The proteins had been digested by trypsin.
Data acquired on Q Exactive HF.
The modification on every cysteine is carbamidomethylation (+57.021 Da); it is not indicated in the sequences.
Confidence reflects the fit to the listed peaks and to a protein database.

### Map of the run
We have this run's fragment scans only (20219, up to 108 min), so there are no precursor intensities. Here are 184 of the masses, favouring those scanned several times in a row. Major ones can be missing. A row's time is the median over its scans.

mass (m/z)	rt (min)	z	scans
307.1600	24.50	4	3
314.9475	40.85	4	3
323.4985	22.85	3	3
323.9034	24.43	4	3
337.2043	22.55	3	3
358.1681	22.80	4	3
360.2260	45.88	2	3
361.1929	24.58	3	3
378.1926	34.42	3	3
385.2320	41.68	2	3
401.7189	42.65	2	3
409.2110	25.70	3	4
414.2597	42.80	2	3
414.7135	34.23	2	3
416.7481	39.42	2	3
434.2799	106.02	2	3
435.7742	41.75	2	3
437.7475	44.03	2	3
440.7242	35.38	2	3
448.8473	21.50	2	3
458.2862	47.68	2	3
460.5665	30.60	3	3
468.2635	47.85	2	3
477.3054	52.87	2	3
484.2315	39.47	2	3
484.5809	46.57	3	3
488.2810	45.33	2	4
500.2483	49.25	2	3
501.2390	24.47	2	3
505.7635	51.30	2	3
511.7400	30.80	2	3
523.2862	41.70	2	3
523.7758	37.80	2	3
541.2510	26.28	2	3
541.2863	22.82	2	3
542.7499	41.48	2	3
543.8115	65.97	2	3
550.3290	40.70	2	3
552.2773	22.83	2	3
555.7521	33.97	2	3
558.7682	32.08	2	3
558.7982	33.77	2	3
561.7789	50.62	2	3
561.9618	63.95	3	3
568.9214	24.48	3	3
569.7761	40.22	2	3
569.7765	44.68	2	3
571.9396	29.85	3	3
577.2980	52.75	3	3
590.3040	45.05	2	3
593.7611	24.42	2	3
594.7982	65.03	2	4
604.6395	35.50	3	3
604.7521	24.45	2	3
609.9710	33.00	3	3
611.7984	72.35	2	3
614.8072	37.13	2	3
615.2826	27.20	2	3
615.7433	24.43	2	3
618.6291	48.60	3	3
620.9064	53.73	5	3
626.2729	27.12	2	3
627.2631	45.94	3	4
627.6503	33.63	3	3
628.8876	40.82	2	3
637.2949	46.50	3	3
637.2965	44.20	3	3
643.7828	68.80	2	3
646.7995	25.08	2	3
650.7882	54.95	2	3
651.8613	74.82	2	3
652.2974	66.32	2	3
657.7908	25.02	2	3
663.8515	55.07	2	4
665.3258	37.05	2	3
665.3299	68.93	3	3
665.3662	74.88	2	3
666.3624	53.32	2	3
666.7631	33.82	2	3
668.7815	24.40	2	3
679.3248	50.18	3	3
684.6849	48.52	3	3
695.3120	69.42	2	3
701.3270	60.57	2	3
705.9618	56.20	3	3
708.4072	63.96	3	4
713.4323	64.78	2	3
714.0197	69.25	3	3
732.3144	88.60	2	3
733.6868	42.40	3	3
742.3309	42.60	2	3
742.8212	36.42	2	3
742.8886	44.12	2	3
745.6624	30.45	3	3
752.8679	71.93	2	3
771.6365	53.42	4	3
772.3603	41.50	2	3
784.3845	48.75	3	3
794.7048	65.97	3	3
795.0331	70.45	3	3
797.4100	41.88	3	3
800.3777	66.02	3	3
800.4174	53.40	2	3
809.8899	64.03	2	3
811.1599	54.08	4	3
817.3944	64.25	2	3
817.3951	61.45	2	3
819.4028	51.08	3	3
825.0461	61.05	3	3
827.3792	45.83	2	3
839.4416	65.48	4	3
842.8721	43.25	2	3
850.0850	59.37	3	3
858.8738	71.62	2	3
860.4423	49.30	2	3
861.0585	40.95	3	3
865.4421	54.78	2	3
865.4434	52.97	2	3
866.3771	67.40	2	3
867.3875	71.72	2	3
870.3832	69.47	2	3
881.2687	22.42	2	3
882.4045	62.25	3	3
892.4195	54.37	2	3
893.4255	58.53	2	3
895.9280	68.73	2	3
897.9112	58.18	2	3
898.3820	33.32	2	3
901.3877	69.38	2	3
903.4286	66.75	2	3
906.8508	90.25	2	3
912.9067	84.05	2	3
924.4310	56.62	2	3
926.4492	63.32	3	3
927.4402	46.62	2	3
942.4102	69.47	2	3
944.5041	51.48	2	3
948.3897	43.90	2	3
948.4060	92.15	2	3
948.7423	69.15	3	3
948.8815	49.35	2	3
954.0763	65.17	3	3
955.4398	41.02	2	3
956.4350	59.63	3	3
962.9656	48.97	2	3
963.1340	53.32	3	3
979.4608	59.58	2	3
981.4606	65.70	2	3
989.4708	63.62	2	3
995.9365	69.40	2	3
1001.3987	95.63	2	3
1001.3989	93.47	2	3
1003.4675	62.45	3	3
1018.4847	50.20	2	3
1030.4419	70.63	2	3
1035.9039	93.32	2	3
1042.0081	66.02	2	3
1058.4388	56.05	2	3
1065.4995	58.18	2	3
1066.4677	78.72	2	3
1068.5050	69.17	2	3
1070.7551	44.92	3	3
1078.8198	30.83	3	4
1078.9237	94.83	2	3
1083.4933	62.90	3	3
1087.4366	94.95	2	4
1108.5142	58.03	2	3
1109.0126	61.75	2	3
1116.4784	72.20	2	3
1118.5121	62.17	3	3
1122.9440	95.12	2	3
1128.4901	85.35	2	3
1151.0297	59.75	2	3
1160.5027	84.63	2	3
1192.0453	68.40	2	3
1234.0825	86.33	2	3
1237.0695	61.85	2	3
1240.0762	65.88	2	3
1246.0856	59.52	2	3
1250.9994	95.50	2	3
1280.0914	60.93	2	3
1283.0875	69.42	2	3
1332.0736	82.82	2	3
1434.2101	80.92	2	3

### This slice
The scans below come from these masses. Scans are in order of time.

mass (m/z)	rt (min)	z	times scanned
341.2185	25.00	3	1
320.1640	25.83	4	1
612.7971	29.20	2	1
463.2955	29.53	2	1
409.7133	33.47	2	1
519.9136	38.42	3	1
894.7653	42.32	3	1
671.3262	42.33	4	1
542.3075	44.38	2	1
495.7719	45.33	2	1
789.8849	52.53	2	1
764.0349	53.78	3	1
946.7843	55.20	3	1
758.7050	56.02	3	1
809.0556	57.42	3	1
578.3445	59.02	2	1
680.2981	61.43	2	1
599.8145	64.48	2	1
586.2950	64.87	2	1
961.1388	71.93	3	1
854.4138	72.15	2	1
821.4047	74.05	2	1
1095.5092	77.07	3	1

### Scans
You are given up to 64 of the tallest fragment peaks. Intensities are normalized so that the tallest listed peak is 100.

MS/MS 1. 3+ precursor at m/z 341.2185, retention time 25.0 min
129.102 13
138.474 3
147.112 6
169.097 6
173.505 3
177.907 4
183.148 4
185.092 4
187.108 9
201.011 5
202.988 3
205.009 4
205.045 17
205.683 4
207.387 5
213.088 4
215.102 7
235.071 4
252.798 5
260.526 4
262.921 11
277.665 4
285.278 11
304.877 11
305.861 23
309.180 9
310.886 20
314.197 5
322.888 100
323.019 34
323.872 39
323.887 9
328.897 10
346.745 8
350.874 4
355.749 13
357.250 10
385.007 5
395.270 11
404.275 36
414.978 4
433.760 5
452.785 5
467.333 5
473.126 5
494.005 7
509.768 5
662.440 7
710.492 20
Candidate: VDPPKKPLK
Estimated probability: 0.70
Interpreted peaks: 129.102 = y1-H2O+; 147.112 = y1+; 187.108 = a2+; 215.102 = b2+; 355.749 = y6++; 357.250 = y3+; 404.275 = y7++; 452.785 = y8-H2O++; 467.333 = y4-H2O+; 710.492 = y6+

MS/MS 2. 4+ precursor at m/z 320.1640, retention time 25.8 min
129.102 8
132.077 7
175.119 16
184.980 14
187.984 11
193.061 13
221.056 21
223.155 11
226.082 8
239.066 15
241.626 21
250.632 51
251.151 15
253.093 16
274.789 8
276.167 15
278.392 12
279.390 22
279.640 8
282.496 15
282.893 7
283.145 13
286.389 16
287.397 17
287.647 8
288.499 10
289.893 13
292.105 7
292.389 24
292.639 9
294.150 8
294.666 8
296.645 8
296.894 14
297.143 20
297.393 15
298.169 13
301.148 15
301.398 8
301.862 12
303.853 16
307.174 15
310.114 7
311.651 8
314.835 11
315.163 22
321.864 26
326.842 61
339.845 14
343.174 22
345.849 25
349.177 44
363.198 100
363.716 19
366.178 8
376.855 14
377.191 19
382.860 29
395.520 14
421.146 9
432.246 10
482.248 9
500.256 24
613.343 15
Candidate: NQGDHLLHSTR
Estimated probability: 0.99
Interpreted peaks: 175.119 = y1+; 226.082 = b2-NH3+; 241.626 = y4-H2O++; 250.632 = y4++; 276.167 = y2+; 288.499 = y7+++; 298.169 = y5-H2O++; 307.174 = y5++; 310.114 = internal-GDH; 326.842 = y8+++; 345.849 = y9+++; 363.198 = y3+; 363.716 = y6++; 366.178 = internal-DHL; 432.246 = y7++; 482.248 = y4-H2O+; 500.256 = y4+; 613.343 = y5+

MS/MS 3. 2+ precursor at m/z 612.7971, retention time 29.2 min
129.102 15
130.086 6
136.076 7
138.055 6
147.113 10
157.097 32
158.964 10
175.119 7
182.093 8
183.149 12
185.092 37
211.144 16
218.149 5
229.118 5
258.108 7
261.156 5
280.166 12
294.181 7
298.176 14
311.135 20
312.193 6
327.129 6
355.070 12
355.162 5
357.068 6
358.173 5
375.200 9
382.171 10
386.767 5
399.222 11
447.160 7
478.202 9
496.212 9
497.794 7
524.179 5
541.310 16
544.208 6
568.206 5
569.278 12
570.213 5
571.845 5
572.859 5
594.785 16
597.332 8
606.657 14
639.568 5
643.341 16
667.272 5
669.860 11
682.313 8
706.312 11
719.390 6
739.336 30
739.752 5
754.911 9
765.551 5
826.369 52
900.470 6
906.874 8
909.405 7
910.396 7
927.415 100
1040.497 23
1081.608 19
Candidate: SPITSGSGYNNK
Estimated probability: 0.99
Interpreted peaks: 129.102 = y1-H2O+; 130.086 = y1-NH3+; 136.076 = immonium Y; 147.113 = y1+; 157.097 = a2+; 183.149 = internal-PI-CO; 185.092 = b2+; 211.144 = internal-PI; 261.156 = y2+; 280.166 = b3-H2O+; 294.181 = internal-PIT-H2O; 298.176 = b3+; 312.193 = internal-PIT; 358.173 = y3-NH3+; 375.200 = y3+; 399.222 = b4+; 569.278 = y11++; 682.313 = y6+; 739.336 = y7+; 826.369 = y8+; 909.405 = y9-H2O+; 910.396 = y9-NH3+; 927.415 = y9+; 1040.497 = y10+

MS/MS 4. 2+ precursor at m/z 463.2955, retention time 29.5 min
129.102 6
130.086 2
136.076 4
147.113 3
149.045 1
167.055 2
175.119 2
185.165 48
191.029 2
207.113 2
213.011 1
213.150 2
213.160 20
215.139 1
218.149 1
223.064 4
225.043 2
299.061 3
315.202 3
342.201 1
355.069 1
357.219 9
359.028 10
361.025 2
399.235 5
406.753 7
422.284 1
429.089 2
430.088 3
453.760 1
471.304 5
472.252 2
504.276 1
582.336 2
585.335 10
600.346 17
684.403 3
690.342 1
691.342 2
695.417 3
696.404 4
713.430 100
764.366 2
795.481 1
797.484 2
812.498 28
Candidate: IVIERPAK
Estimated probability: 0.99
Interpreted peaks: 129.102 = y1-H2O+; 130.086 = y1-NH3+; 147.113 = y1+; 185.165 = a2+; 213.160 = b2+; 218.149 = y2+; 315.202 = y3+; 342.201 = internal-VIE; 357.219 = y6++; 399.235 = internal-IER; 406.753 = y7++; 471.304 = y4+; 582.336 = y5-H2O+; 600.346 = y5+; 695.417 = y6-H2O+; 696.404 = y6-NH3+; 713.430 = y6+; 812.498 = y7+

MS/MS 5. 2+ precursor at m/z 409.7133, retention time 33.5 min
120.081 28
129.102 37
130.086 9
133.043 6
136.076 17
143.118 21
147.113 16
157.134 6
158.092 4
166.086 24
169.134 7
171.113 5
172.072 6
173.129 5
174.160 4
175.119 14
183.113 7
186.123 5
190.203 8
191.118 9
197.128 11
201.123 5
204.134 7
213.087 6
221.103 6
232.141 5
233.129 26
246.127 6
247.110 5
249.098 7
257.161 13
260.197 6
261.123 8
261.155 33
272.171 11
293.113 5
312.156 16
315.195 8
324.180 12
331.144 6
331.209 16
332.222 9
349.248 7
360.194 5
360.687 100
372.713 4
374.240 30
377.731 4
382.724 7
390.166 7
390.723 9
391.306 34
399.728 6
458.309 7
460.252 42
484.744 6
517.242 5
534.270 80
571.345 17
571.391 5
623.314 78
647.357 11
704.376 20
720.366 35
Candidate: GGGLCLGGK
Estimated probability: 0.99
Interpreted peaks: 129.102 = y1-H2O+; 130.086 = y1-NH3+; 133.043 = immonium C(cam); 147.113 = y1+; 172.072 = b3+; 186.123 = y2-H2O+; 204.134 = y2+; 261.155 = y3+; 324.180 = y6++; 331.144 = internal-GLC; 374.240 = y4+; 517.242 = y5-NH3+; 534.270 = y5+; 647.357 = y6+; 704.376 = y7+

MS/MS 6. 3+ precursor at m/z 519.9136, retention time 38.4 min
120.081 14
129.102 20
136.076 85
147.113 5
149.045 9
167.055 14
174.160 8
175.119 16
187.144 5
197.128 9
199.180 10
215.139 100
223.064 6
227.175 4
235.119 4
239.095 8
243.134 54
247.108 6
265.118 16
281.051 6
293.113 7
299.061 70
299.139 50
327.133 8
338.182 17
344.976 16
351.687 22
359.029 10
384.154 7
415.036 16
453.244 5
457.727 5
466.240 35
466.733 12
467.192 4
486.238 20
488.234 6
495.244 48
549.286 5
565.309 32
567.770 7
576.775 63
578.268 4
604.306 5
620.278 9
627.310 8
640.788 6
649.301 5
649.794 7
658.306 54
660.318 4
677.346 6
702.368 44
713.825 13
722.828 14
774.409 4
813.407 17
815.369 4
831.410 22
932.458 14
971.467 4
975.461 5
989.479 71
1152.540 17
Candidate: LEYYGTDHIQYR
Estimated probability: 0.99
Interpreted peaks: 136.076 = immonium Y; 175.119 = y1+; 215.139 = a2+; 243.134 = b2+; 265.118 = internal-EY-CO; 293.113 = internal-EY; 299.139 = internal-YY-CO; 327.133 = internal-YY; 338.182 = y2+; 384.154 = internal-YYG; 457.727 = y7-H2O++; 466.240 = y3+; 466.733 = y7++; 486.238 = y8-H2O++; 495.244 = y8++; 567.770 = y9-H2O++; 576.775 = y9++; 649.301 = y10-H2O++; 649.794 = y10-NH3++; 658.306 = y10++; 713.825 = y11-H2O++; 722.828 = y11++; 813.407 = y6-H2O+; 831.410 = y6+; 932.458 = y7+; 971.467 = y8-H2O+; 989.479 = y8+; 1152.540 = y9+

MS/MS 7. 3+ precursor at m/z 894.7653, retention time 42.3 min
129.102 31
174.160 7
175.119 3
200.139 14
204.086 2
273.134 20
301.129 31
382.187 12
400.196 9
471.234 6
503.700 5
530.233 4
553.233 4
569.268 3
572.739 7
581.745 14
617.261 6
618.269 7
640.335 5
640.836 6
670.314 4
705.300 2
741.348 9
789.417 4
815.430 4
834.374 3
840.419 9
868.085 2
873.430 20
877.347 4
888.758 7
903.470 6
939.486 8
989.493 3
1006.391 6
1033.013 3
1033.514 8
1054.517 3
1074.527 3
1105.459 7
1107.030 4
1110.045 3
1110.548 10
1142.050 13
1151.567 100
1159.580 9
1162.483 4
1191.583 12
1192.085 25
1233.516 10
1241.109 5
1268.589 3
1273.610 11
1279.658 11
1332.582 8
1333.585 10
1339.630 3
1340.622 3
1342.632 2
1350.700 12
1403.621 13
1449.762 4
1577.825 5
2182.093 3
Candidate: HYVAM[Oxidation]SGDEVGAVAKPDVVATSGSYR
Estimated probability: 0.99
Interpreted peaks: 175.119 = y1+; 200.139 = internal-AK; 273.134 = a2+; 301.129 = b2+; 382.187 = b3-H2O+; 400.196 = b3+; 471.234 = b4+; 503.700 = b9++; 553.233 = b10++; 569.268 = y5+; 572.739 = b11-H2O++; 581.745 = b11++; 617.261 = b12++; 618.269 = b5+; 640.335 = y12++; 640.836 = y12++ isotope; 670.314 = y6+; 705.300 = b6+; 741.348 = y7+; 789.417 = y16++; 840.419 = y8+; 873.430 = precursor-CH4SO+++; 877.347 = b8+; 888.758 = precursor-H2O+++; 903.470 = y18++; 939.486 = y9+; 989.493 = y20++; 1006.391 = b9+; 1033.013 = y21++; 1054.517 = y10+; 1105.459 = b10+; 1110.045 = y23-CH4SO++; 1142.050 = y23++; 1151.567 = y11+; 1159.580 = y24-CH4SO++; 1162.483 = b11+; 1191.583 = y24++; 1192.085 = y24++ isotope; 1233.516 = b12+; 1268.589 = b13-CH4SO+; 1279.658 = y12+; 1332.582 = b13+; 1333.585 = b13+ isotope; 1339.630 = b14-CH4SO+; 1340.622 = b14-CH4SO+ isotope; 1350.700 = y13+; 1403.621 = b14+; 1449.762 = y14+; 1577.825 = y16+

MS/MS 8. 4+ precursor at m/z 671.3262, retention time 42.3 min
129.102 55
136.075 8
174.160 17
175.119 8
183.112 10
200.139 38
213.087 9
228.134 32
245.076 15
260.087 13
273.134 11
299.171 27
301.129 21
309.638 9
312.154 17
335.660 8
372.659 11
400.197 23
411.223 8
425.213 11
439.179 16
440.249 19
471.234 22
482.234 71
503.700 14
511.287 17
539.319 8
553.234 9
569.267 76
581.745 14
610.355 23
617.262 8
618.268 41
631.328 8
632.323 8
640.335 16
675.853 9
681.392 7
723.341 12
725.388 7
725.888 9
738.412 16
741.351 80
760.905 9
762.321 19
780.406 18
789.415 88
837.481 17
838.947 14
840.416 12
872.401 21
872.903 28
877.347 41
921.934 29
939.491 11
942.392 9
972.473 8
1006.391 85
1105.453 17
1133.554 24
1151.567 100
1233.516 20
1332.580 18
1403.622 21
Same neutral mass as scan 7, at another charge and at about the same time. The peaks in common include scan 7's y1+, y5+, y7+, y8+, y9+, y11+, y12++ and y16++.
Candidate: HYVAM[Oxidation]SGDEVGAVAKPDVVATSGSYR
Estimated probability: 0.99
Interpreted peaks: 136.075 = immonium Y; 175.119 = y1+; 200.139 = internal-AK; 213.087 = internal-PD; 228.134 = internal-VGA; 245.076 = internal-DE; 260.087 = internal-SGD; 273.134 = a2+; 299.171 = internal-GAVA; 301.129 = b2+; 309.638 = b5++; 312.154 = internal-PDV; 335.660 = y6++; 372.659 = b7-H2O++; 400.197 = b3+; 411.223 = internal-PDVV; 425.213 = y3+; 439.179 = b8++; 440.249 = internal-KPDV; 471.234 = b4+; 482.234 = y4+; 503.700 = b9++; 553.234 = b10++; 569.267 = y5+; 581.745 = b11++; 617.262 = b12++; 618.268 = b5+; 631.328 = y12-H2O++; 640.335 = y12++; 675.853 = y13++; 723.341 = y7-H2O+; 725.388 = y14++; 725.888 = y14++ isotope; 741.351 = y7+; 760.905 = y15++; 762.321 = b7+; 780.406 = y16-H2O++; 789.415 = y16++; 838.947 = y17++; 840.416 = y8+; 872.401 = b17++; 872.903 = b17++ isotope; 877.347 = b8+; 921.934 = b18++; 939.491 = y9+; 942.392 = b9-CH4SO+; 1006.391 = b9+; 1105.453 = b10+; 1133.554 = y11-H2O+; 1151.567 = y11+; 1233.516 = b12+; 1332.580 = b13+; 1403.622 = b14+

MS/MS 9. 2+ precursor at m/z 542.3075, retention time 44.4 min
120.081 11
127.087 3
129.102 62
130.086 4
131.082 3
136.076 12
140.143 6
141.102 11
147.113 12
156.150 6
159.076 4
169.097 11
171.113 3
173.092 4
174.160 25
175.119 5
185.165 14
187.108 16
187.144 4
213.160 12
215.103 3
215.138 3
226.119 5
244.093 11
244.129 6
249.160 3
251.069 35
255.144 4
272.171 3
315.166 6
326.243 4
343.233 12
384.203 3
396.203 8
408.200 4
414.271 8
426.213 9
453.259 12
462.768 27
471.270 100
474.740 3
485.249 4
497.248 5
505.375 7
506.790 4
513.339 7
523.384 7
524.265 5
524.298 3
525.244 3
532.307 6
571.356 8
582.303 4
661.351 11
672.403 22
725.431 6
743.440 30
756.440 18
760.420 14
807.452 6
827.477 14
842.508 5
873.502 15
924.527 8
Candidate: GTPAGWVAPVK isolated at M+1
Estimated probability: 0.99
Interpreted peaks: 129.102 = y1-H2O+; 130.086 = y1-NH3+; 131.082 = a2+; 147.113 = y1+; 159.076 = b2+; 343.233 = y3+; 414.271 = y4+; 462.768 = y9++; 513.339 = y5+; 756.440 = y7+; 827.477 = y8+; 924.527 = y9+

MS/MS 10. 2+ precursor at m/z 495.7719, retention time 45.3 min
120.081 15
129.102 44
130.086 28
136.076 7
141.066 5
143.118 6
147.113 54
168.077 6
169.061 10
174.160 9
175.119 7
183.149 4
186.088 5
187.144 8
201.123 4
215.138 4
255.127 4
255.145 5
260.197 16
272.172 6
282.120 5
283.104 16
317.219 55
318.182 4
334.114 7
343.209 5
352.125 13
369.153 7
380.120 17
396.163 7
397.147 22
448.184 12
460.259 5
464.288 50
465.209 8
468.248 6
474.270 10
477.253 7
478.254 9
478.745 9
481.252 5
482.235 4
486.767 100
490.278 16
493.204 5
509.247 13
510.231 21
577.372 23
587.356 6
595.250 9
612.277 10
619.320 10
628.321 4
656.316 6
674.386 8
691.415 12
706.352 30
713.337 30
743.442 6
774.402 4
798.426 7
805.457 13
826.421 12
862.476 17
Candidate: QGNNLFGIK
Estimated probability: 0.99
Interpreted peaks: 120.081 = immonium F; 129.102 = y1-H2O+; 130.086 = y1-NH3+; 147.113 = y1+; 168.077 = b2-H2O+; 169.061 = b2-NH3+; 186.088 = b2+; 260.197 = y2+; 282.120 = b3-H2O+; 283.104 = b3-NH3+; 317.219 = y3+; 318.182 = internal-LFG; 396.163 = b4-H2O+; 397.147 = b4-NH3+; 464.288 = y4+; 486.767 = precursor-H2O++; 509.247 = b5-H2O+; 510.231 = b5-NH3+; 577.372 = y5+; 656.316 = b6-H2O+; 674.386 = y6-NH3+; 691.415 = y6+; 713.337 = b7-H2O+; 805.457 = y7+; 826.421 = b8-H2O+; 862.476 = y8+

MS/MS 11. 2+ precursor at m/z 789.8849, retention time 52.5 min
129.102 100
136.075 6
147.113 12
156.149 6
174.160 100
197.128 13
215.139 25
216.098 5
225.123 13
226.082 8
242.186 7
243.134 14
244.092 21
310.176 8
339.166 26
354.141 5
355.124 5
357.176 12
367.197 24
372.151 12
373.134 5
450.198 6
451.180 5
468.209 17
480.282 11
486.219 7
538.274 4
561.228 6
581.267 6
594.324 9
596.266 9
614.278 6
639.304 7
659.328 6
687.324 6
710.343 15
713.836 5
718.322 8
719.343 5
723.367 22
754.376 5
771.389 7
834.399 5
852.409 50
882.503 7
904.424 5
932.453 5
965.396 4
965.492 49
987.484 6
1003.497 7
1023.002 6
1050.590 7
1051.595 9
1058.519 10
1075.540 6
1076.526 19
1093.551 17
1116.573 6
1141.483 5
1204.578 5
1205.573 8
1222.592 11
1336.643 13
Candidate: ELNEQLEENLGYK
Estimated probability: 0.99
Interpreted peaks: 129.102 = y1-H2O+; 136.075 = immonium Y; 147.113 = y1+; 215.139 = a2+; 216.098 = internal-NE-CO; 225.123 = b2-H2O+; 226.082 = internal-NE-H2O; 243.134 = b2+; 244.092 = internal-NE; 310.176 = y2+; 339.166 = b3-H2O+; 354.141 = internal-NEQ-H2O; 355.124 = internal-EEN-H2O; 357.176 = b3+; 367.197 = y3+; 372.151 = internal-NEQ; 373.134 = internal-EEN; 468.209 = b4-H2O+; 480.282 = y4+; 486.219 = b4+; 538.274 = y9-H2O++; 594.324 = y5+; 596.266 = b5-H2O+; 614.278 = b5+; 723.367 = y6+; 834.399 = y7-H2O+; 852.409 = y7+; 965.492 = y8+; 1075.540 = y9-H2O+; 1076.526 = y9-NH3+; 1093.551 = y9+; 1204.578 = y10-H2O+; 1205.573 = y10-NH3+; 1222.592 = y10+; 1336.643 = y11+

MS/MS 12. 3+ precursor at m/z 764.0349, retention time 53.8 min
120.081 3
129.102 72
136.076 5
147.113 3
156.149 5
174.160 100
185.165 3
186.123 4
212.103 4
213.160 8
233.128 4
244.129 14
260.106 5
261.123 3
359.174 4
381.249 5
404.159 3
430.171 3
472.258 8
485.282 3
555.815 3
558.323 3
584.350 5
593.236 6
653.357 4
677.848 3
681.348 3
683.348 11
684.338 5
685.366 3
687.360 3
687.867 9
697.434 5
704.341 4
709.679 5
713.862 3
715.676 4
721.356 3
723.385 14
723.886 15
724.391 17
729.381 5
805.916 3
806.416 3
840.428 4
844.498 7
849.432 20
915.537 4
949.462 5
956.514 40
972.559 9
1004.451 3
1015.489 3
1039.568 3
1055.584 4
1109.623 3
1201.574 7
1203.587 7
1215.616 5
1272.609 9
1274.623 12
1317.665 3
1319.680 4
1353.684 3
Candidate: YPNW[Dioxidation]SASVEDHGAFLVVNPR
Estimated probability: 0.90
Interpreted peaks: 120.081 = immonium F; 136.076 = immonium Y; 233.128 = a2+; 261.123 = b2+; 485.282 = y4+; 584.350 = y5+; 593.236 = b4+; 697.434 = y6+; 709.679 = y19+++; 805.916 = y15++; 806.416 = y15++ isotope; 840.428 = y16-H2O++; 844.498 = y7+; 849.432 = y16++; 915.537 = y8+; 949.462 = y17-H2O++; 972.559 = y9+; 1015.489 = y18++; 1109.623 = y10+; 1353.684 = y12+

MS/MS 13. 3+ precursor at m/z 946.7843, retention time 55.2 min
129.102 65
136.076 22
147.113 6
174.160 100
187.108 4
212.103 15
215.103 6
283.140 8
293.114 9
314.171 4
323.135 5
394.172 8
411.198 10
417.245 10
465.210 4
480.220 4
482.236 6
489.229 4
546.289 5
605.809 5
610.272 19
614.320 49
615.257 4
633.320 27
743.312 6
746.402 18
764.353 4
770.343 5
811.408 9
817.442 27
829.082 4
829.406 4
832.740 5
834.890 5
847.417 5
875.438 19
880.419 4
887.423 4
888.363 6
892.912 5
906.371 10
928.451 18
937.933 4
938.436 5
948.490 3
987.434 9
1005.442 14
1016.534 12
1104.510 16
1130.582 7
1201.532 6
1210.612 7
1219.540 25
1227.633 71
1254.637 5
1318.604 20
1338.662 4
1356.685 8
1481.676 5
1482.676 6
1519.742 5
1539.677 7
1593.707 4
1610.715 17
Candidate: ENAYHQYVVDVYEPNAQAISEAQAK isolated at M+1
Estimated probability: 0.99
Interpreted peaks: 129.102 = y1-H2O+; 136.076 = immonium Y; 147.113 = y1+; 187.108 = internal-VD-CO; 212.103 = internal-PN; 215.103 = internal-VD; 283.140 = internal-PNA; 293.114 = internal-YE; 314.171 = internal-VVD; 411.198 = internal-PNAQ; 417.245 = y4+; 482.236 = internal-PNAQA; 546.289 = y5+; 605.809 = y12-NH3++; 610.272 = b10++; 614.320 = y12++; 615.257 = b5+; 633.320 = y6+; 743.312 = b6+; 746.402 = y7+; 817.442 = y8+; 888.363 = b7-H2O+; 906.371 = b7+; 987.434 = b8-H2O+; 1005.442 = b8+; 1016.534 = y10+; 1104.510 = b9+; 1130.582 = y11+; 1201.532 = b10-H2O+; 1210.612 = y12-NH3+; 1219.540 = b10+; 1227.633 = y12+; 1318.604 = b11+; 1338.662 = y13-H2O+; 1356.685 = y13+; 1481.676 = b12+; 1482.676 = b12+ isotope; 1519.742 = y14+; 1610.715 = b13+

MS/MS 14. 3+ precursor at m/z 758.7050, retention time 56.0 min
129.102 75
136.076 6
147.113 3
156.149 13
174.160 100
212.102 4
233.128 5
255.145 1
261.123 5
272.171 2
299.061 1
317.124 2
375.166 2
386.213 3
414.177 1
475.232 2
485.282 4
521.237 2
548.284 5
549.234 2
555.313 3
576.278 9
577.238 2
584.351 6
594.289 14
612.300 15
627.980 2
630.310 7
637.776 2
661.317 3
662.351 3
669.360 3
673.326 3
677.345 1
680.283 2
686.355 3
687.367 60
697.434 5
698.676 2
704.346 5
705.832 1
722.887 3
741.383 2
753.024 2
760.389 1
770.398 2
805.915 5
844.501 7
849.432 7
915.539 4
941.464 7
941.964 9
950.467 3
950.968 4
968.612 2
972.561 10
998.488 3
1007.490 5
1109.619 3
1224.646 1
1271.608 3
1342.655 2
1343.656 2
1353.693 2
Relative to scan 12, this peptide measures about 15.99 Da lighter. Shared peaks include that scan's y6+, y7+, y8+, y9+, y10+, y12+, y15++ and y16++. Shifted by that mass, divided by the ion's charge: scan 12's b4+ to 577.238, y18++ to 1007.490, y19+++ to 704.346.
Candidate: YPNW[Oxidation]SASVEDHGAFLVVNPR
Estimated probability: 0.90
Interpreted peaks: 136.076 = immonium Y; 233.128 = a2+; 255.145 = y2-NH3+; 261.123 = b2+; 272.171 = y2+; 375.166 = b3+; 386.213 = y3+; 414.177 = internal-PNW[Oxidation]; 485.282 = y4+; 555.313 = y10++; 577.238 = b4+; 584.351 = y5+; 677.345 = y12++; 680.283 = b12++; 697.434 = y6+; 704.346 = y19+++; 753.024 = precursor-NH3+++; 770.398 = y14++; 805.915 = y15++; 844.501 = y7+; 849.432 = y16++; 915.539 = y8+; 941.464 = y17-H2O++; 941.964 = y17-NH3++; 950.467 = y17++; 950.968 = y17++ isotope; 972.561 = y9+; 998.488 = y18-H2O++; 1007.490 = y18++; 1109.619 = y10+; 1224.646 = y11+; 1353.693 = y12+

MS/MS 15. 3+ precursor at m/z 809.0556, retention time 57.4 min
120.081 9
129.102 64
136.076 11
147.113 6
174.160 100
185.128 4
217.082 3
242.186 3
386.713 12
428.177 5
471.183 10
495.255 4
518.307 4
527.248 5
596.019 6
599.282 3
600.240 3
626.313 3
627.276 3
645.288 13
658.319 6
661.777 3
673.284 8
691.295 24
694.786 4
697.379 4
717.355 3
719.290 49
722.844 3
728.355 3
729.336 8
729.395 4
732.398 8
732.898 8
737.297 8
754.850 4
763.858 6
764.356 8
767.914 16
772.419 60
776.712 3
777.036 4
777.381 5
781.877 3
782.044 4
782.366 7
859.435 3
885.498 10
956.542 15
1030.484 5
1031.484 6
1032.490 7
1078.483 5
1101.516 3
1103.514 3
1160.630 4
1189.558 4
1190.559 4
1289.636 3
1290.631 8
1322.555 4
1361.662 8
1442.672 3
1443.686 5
Candidate: LASDNSGTSVEGM[Oxidation]GFAIPSNEVVK
Estimated probability: 0.90
Interpreted peaks: 120.081 = immonium F; 129.102 = y1-H2O+; 147.113 = y1+; 185.128 = b2+; 386.713 = y7++; 428.177 = internal-PSNE; 527.248 = internal-PSNEV; 626.313 = internal-PSNEVV; 627.276 = b7-H2O+; 645.288 = b7+; 772.419 = y7+; 885.498 = y8+; 956.542 = y9+; 1160.630 = y11+; 1290.631 = y12-NH3+; 1322.555 = b14+

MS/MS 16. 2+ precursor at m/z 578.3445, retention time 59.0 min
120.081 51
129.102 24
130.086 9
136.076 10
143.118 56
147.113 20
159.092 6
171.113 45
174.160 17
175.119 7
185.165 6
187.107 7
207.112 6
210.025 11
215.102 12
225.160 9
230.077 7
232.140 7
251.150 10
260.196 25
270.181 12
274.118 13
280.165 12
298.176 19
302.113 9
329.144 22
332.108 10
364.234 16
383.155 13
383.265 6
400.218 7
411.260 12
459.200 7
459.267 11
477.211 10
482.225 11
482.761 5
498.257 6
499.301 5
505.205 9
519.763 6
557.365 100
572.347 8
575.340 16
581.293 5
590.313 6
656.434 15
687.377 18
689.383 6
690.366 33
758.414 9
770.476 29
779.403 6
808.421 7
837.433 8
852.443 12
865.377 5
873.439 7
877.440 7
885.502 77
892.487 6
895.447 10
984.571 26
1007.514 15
Candidate: GLVDNVPSIIK isolated at M+1
Estimated probability: 0.99
Interpreted peaks: 129.102 = y1-H2O+; 130.086 = y1-NH3+; 143.118 = a2+; 147.113 = y1+; 171.113 = b2+; 187.107 = internal-VD-CO; 215.102 = internal-VD; 230.077 = internal-DN; 260.196 = y2+; 270.181 = b3+; 280.165 = internal-PSI-H2O; 298.176 = internal-PSI; 329.144 = internal-VDN; 411.260 = internal-PSII; 482.225 = b5-NH3+; 557.365 = y5+; 581.293 = b6-NH3+; 656.434 = y6+; 770.476 = y7+; 885.502 = y8+; 984.571 = y9+

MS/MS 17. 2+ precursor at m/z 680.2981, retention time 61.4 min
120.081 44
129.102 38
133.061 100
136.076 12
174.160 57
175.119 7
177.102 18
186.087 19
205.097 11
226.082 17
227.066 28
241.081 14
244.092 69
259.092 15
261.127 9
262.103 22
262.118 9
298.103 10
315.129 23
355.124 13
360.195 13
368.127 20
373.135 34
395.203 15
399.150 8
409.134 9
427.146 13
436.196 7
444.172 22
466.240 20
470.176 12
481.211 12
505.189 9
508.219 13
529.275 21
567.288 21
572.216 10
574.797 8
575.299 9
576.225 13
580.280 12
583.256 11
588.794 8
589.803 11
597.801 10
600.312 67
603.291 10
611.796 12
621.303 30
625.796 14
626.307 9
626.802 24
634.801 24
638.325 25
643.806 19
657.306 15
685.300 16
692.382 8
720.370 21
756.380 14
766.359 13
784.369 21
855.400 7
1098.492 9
Candidate: GFGYM[Oxidation]LVANEEN
Estimated probability: 0.99
Interpreted peaks: 120.081 = immonium F; 133.061 = y1+; 136.076 = immonium Y; 177.102 = a2+; 205.097 = b2+; 244.092 = y2-H2O+; 262.103 = y2+; 262.118 = b3+; 315.129 = internal-ANE; 360.195 = internal-M[Oxidation]LV; 368.127 = internal-GYM[Oxidation]; 373.135 = y3-H2O+; 444.172 = internal-ANEE; 481.211 = internal-GYM[Oxidation]L; 505.189 = y4+; 508.219 = b5-CH4SO+; 572.216 = b5+; 576.225 = y5+; 621.303 = b6-CH4SO+; 657.306 = a6+; 685.300 = b6+; 720.370 = b7-CH4SO+; 766.359 = b7-H2O+; 784.369 = b7+; 855.400 = b8+; 1098.492 = b10+

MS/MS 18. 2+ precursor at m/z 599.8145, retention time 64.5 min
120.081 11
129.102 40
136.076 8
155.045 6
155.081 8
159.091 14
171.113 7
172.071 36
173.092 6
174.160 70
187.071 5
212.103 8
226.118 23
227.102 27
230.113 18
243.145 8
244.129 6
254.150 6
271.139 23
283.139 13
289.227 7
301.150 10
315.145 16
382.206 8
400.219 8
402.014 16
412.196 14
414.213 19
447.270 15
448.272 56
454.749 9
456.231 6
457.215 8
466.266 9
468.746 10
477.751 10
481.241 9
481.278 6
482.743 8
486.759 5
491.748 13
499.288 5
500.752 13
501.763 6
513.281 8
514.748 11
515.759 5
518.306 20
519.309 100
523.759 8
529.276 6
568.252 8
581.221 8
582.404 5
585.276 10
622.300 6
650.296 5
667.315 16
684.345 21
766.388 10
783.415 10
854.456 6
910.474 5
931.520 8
Candidate: GNVWQVVATQP
Estimated probability: 0.99
Interpreted peaks: 155.045 = b2-NH3+; 159.091 = immonium W; 172.071 = b2+; 226.118 = y2-H2O+; 227.102 = y2-NH3+; 243.145 = a3+; 244.129 = y2+; 271.139 = b3+; 283.139 = internal-ATQ-H2O; 301.150 = internal-ATQ; 400.219 = internal-VATQ; 414.213 = internal-VWQ; 457.215 = b4+; 513.281 = internal-VWQV; 568.252 = b5-NH3+; 585.276 = b5+; 667.315 = b6-NH3+; 684.345 = b6+; 766.388 = b7-NH3+; 783.415 = b7+; 854.456 = b8+; 910.474 = y8-H2O+

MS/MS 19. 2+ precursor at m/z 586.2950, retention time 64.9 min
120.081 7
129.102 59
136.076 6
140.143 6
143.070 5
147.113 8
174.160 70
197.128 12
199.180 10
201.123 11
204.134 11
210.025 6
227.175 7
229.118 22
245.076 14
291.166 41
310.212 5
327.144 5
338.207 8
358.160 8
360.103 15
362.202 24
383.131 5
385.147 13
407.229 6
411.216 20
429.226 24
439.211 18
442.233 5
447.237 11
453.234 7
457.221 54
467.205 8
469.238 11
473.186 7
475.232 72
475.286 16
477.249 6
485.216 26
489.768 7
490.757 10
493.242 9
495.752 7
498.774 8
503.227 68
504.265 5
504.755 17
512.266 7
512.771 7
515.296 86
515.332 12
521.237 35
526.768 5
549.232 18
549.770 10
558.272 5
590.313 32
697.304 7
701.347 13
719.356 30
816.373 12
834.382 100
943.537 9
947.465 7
Candidate: [Gln->pyro-Glu]-QIIDEDLASGK
Estimated probability: 0.99
Interpreted peaks: 129.102 = y1-H2O+; 147.113 = y1+; 197.128 = a2+; 204.134 = y2+; 291.166 = y3+; 310.212 = a3+; 338.207 = b3+; 358.160 = internal-IDE; 360.103 = internal-DED; 362.202 = y4+; 453.234 = b4+; 473.186 = internal-IDED; 475.286 = y5+; 590.313 = y6+; 697.304 = b6+; 701.347 = y7-H2O+; 719.356 = y7+; 816.373 = y8-H2O+; 834.382 = y8+; 947.465 = y9+

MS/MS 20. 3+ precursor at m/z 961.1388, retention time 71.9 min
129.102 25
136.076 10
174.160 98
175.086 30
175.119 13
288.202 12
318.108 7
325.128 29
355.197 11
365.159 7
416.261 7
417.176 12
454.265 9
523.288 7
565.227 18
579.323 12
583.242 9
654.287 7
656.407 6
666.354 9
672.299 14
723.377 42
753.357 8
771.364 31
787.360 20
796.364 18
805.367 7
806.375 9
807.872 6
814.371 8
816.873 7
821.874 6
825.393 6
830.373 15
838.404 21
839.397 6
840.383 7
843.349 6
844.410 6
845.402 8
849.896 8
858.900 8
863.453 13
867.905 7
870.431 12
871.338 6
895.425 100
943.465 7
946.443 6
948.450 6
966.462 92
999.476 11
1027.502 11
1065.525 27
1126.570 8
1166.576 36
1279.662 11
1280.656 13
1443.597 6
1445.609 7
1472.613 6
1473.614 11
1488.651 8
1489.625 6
Candidate: no peptide assigned

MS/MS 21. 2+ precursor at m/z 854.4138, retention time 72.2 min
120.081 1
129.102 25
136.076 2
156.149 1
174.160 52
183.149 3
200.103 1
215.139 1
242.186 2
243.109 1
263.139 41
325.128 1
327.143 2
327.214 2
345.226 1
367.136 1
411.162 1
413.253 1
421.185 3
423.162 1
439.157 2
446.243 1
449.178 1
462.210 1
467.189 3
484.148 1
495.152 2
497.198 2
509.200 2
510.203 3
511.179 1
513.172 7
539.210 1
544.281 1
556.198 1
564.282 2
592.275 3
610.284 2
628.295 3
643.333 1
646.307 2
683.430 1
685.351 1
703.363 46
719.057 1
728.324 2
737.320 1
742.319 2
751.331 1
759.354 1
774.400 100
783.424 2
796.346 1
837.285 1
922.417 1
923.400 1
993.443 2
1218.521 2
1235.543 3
Candidate: none found

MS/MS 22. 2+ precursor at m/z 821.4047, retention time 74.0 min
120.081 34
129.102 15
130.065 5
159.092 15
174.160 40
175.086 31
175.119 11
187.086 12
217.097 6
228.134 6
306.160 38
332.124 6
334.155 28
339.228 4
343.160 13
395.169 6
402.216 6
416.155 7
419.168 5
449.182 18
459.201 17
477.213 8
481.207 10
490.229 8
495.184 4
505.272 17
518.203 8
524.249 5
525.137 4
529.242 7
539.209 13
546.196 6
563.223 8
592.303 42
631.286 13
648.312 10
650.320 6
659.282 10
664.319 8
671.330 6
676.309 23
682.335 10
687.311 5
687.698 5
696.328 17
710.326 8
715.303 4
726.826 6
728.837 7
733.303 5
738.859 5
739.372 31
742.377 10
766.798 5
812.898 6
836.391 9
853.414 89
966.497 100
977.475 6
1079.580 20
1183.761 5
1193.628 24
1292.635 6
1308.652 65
Candidate: FWDNLLNFSGTATR
Estimated probability: 0.99
Interpreted peaks: 120.081 = immonium F; 159.092 = immonium W; 175.119 = y1+; 228.134 = internal-NL; 306.160 = a2+; 334.155 = b2+; 343.160 = internal-DNL; 416.155 = internal-WDN; 449.182 = b3+; 505.272 = y5+; 529.242 = internal-WDNL; 546.196 = b4-NH3+; 563.223 = b4+; 592.303 = y6+; 648.312 = a5+; 659.282 = b5-NH3+; 676.309 = b5+; 738.859 = y13-H2O++; 739.372 = y7+; 836.391 = y8-NH3+; 853.414 = y8+; 966.497 = y9+; 1079.580 = y10+; 1193.628 = y11+; 1308.652 = y12+

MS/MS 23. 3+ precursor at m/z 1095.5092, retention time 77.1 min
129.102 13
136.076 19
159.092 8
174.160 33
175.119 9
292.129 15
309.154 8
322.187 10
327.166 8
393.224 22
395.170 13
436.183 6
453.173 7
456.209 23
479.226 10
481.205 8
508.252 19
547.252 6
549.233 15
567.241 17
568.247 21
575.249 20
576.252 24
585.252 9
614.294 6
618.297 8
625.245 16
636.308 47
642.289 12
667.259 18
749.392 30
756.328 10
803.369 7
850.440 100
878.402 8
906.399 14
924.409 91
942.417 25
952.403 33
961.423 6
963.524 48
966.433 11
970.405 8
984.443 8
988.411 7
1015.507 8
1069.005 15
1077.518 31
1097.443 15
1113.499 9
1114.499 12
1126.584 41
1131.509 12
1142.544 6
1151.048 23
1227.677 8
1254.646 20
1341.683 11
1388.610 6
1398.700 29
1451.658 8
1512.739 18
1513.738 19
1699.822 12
Candidate: GSYQGQSIYFPTQEWNGSQYITIQDAFR
Estimated probability: 0.99
Interpreted peaks: 136.076 = immonium Y; 159.092 = immonium W; 175.119 = y1+; 292.129 = internal-YQ; 309.154 = internal-PTQ-H2O; 322.187 = y2+; 327.166 = internal-PTQ; 393.224 = y3+; 436.183 = b4+; 456.209 = internal-PTQE; 508.252 = y4+; 618.297 = y5-H2O+; 636.308 = y5+; 642.289 = internal-PTQEW; 749.392 = y6+; 756.328 = internal-PTQEWN; 803.369 = b8-H2O+; 850.440 = y7+; 963.524 = y8+; 966.433 = b9-H2O+; 984.443 = b9+; 1069.005 = y18-NH3++; 1077.518 = y18++; 1113.499 = b10-H2O+; 1114.499 = b10-H2O+ isotope; 1126.584 = y9+; 1131.509 = b10+; 1142.544 = y19-NH3++; 1151.048 = y19++; 1254.646 = y10+; 1341.683 = y11+; 1398.700 = y12+; 1512.739 = y13+; 1513.738 = y13+ isotope

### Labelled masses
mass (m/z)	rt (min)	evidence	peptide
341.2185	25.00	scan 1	VDPPKKPLK (uncertain)
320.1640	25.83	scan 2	NQGDHLLHSTR
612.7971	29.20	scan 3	SPITSGSGYNNK
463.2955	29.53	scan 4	IVIERPAK
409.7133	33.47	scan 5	GGGLCLGGK
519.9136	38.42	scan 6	LEYYGTDHIQYR
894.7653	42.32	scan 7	HYVAM[Oxidation]SGDEVGAVAKPDVVATSGSYR
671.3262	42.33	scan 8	HYVAM[Oxidation]SGDEVGAVAKPDVVATSGSYR
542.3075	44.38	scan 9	GTPAGWVAPVK isolated at M+1
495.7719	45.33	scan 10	QGNNLFGIK
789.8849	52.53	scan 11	ELNEQLEENLGYK
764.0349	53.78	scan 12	YPNW[Dioxidation]SASVEDHGAFLVVNPR
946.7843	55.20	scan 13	ENAYHQYVVDVYEPNAQAISEAQAK isolated at M+1
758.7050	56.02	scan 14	YPNW[Oxidation]SASVEDHGAFLVVNPR
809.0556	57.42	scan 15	LASDNSGTSVEGM[Oxidation]GFAIPSNEVVK
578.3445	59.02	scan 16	GLVDNVPSIIK isolated at M+1
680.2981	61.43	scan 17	GFGYM[Oxidation]LVANEEN
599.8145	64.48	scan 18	GNVWQVVATQP
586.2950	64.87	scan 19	[Gln->pyro-Glu]-QIIDEDLASGK
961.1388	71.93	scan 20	unlabelled
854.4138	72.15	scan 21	unlabelled
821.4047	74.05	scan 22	FWDNLLNFSGTATR
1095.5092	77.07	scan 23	GSYQGQSIYFPTQEWNGSQYITIQDAFR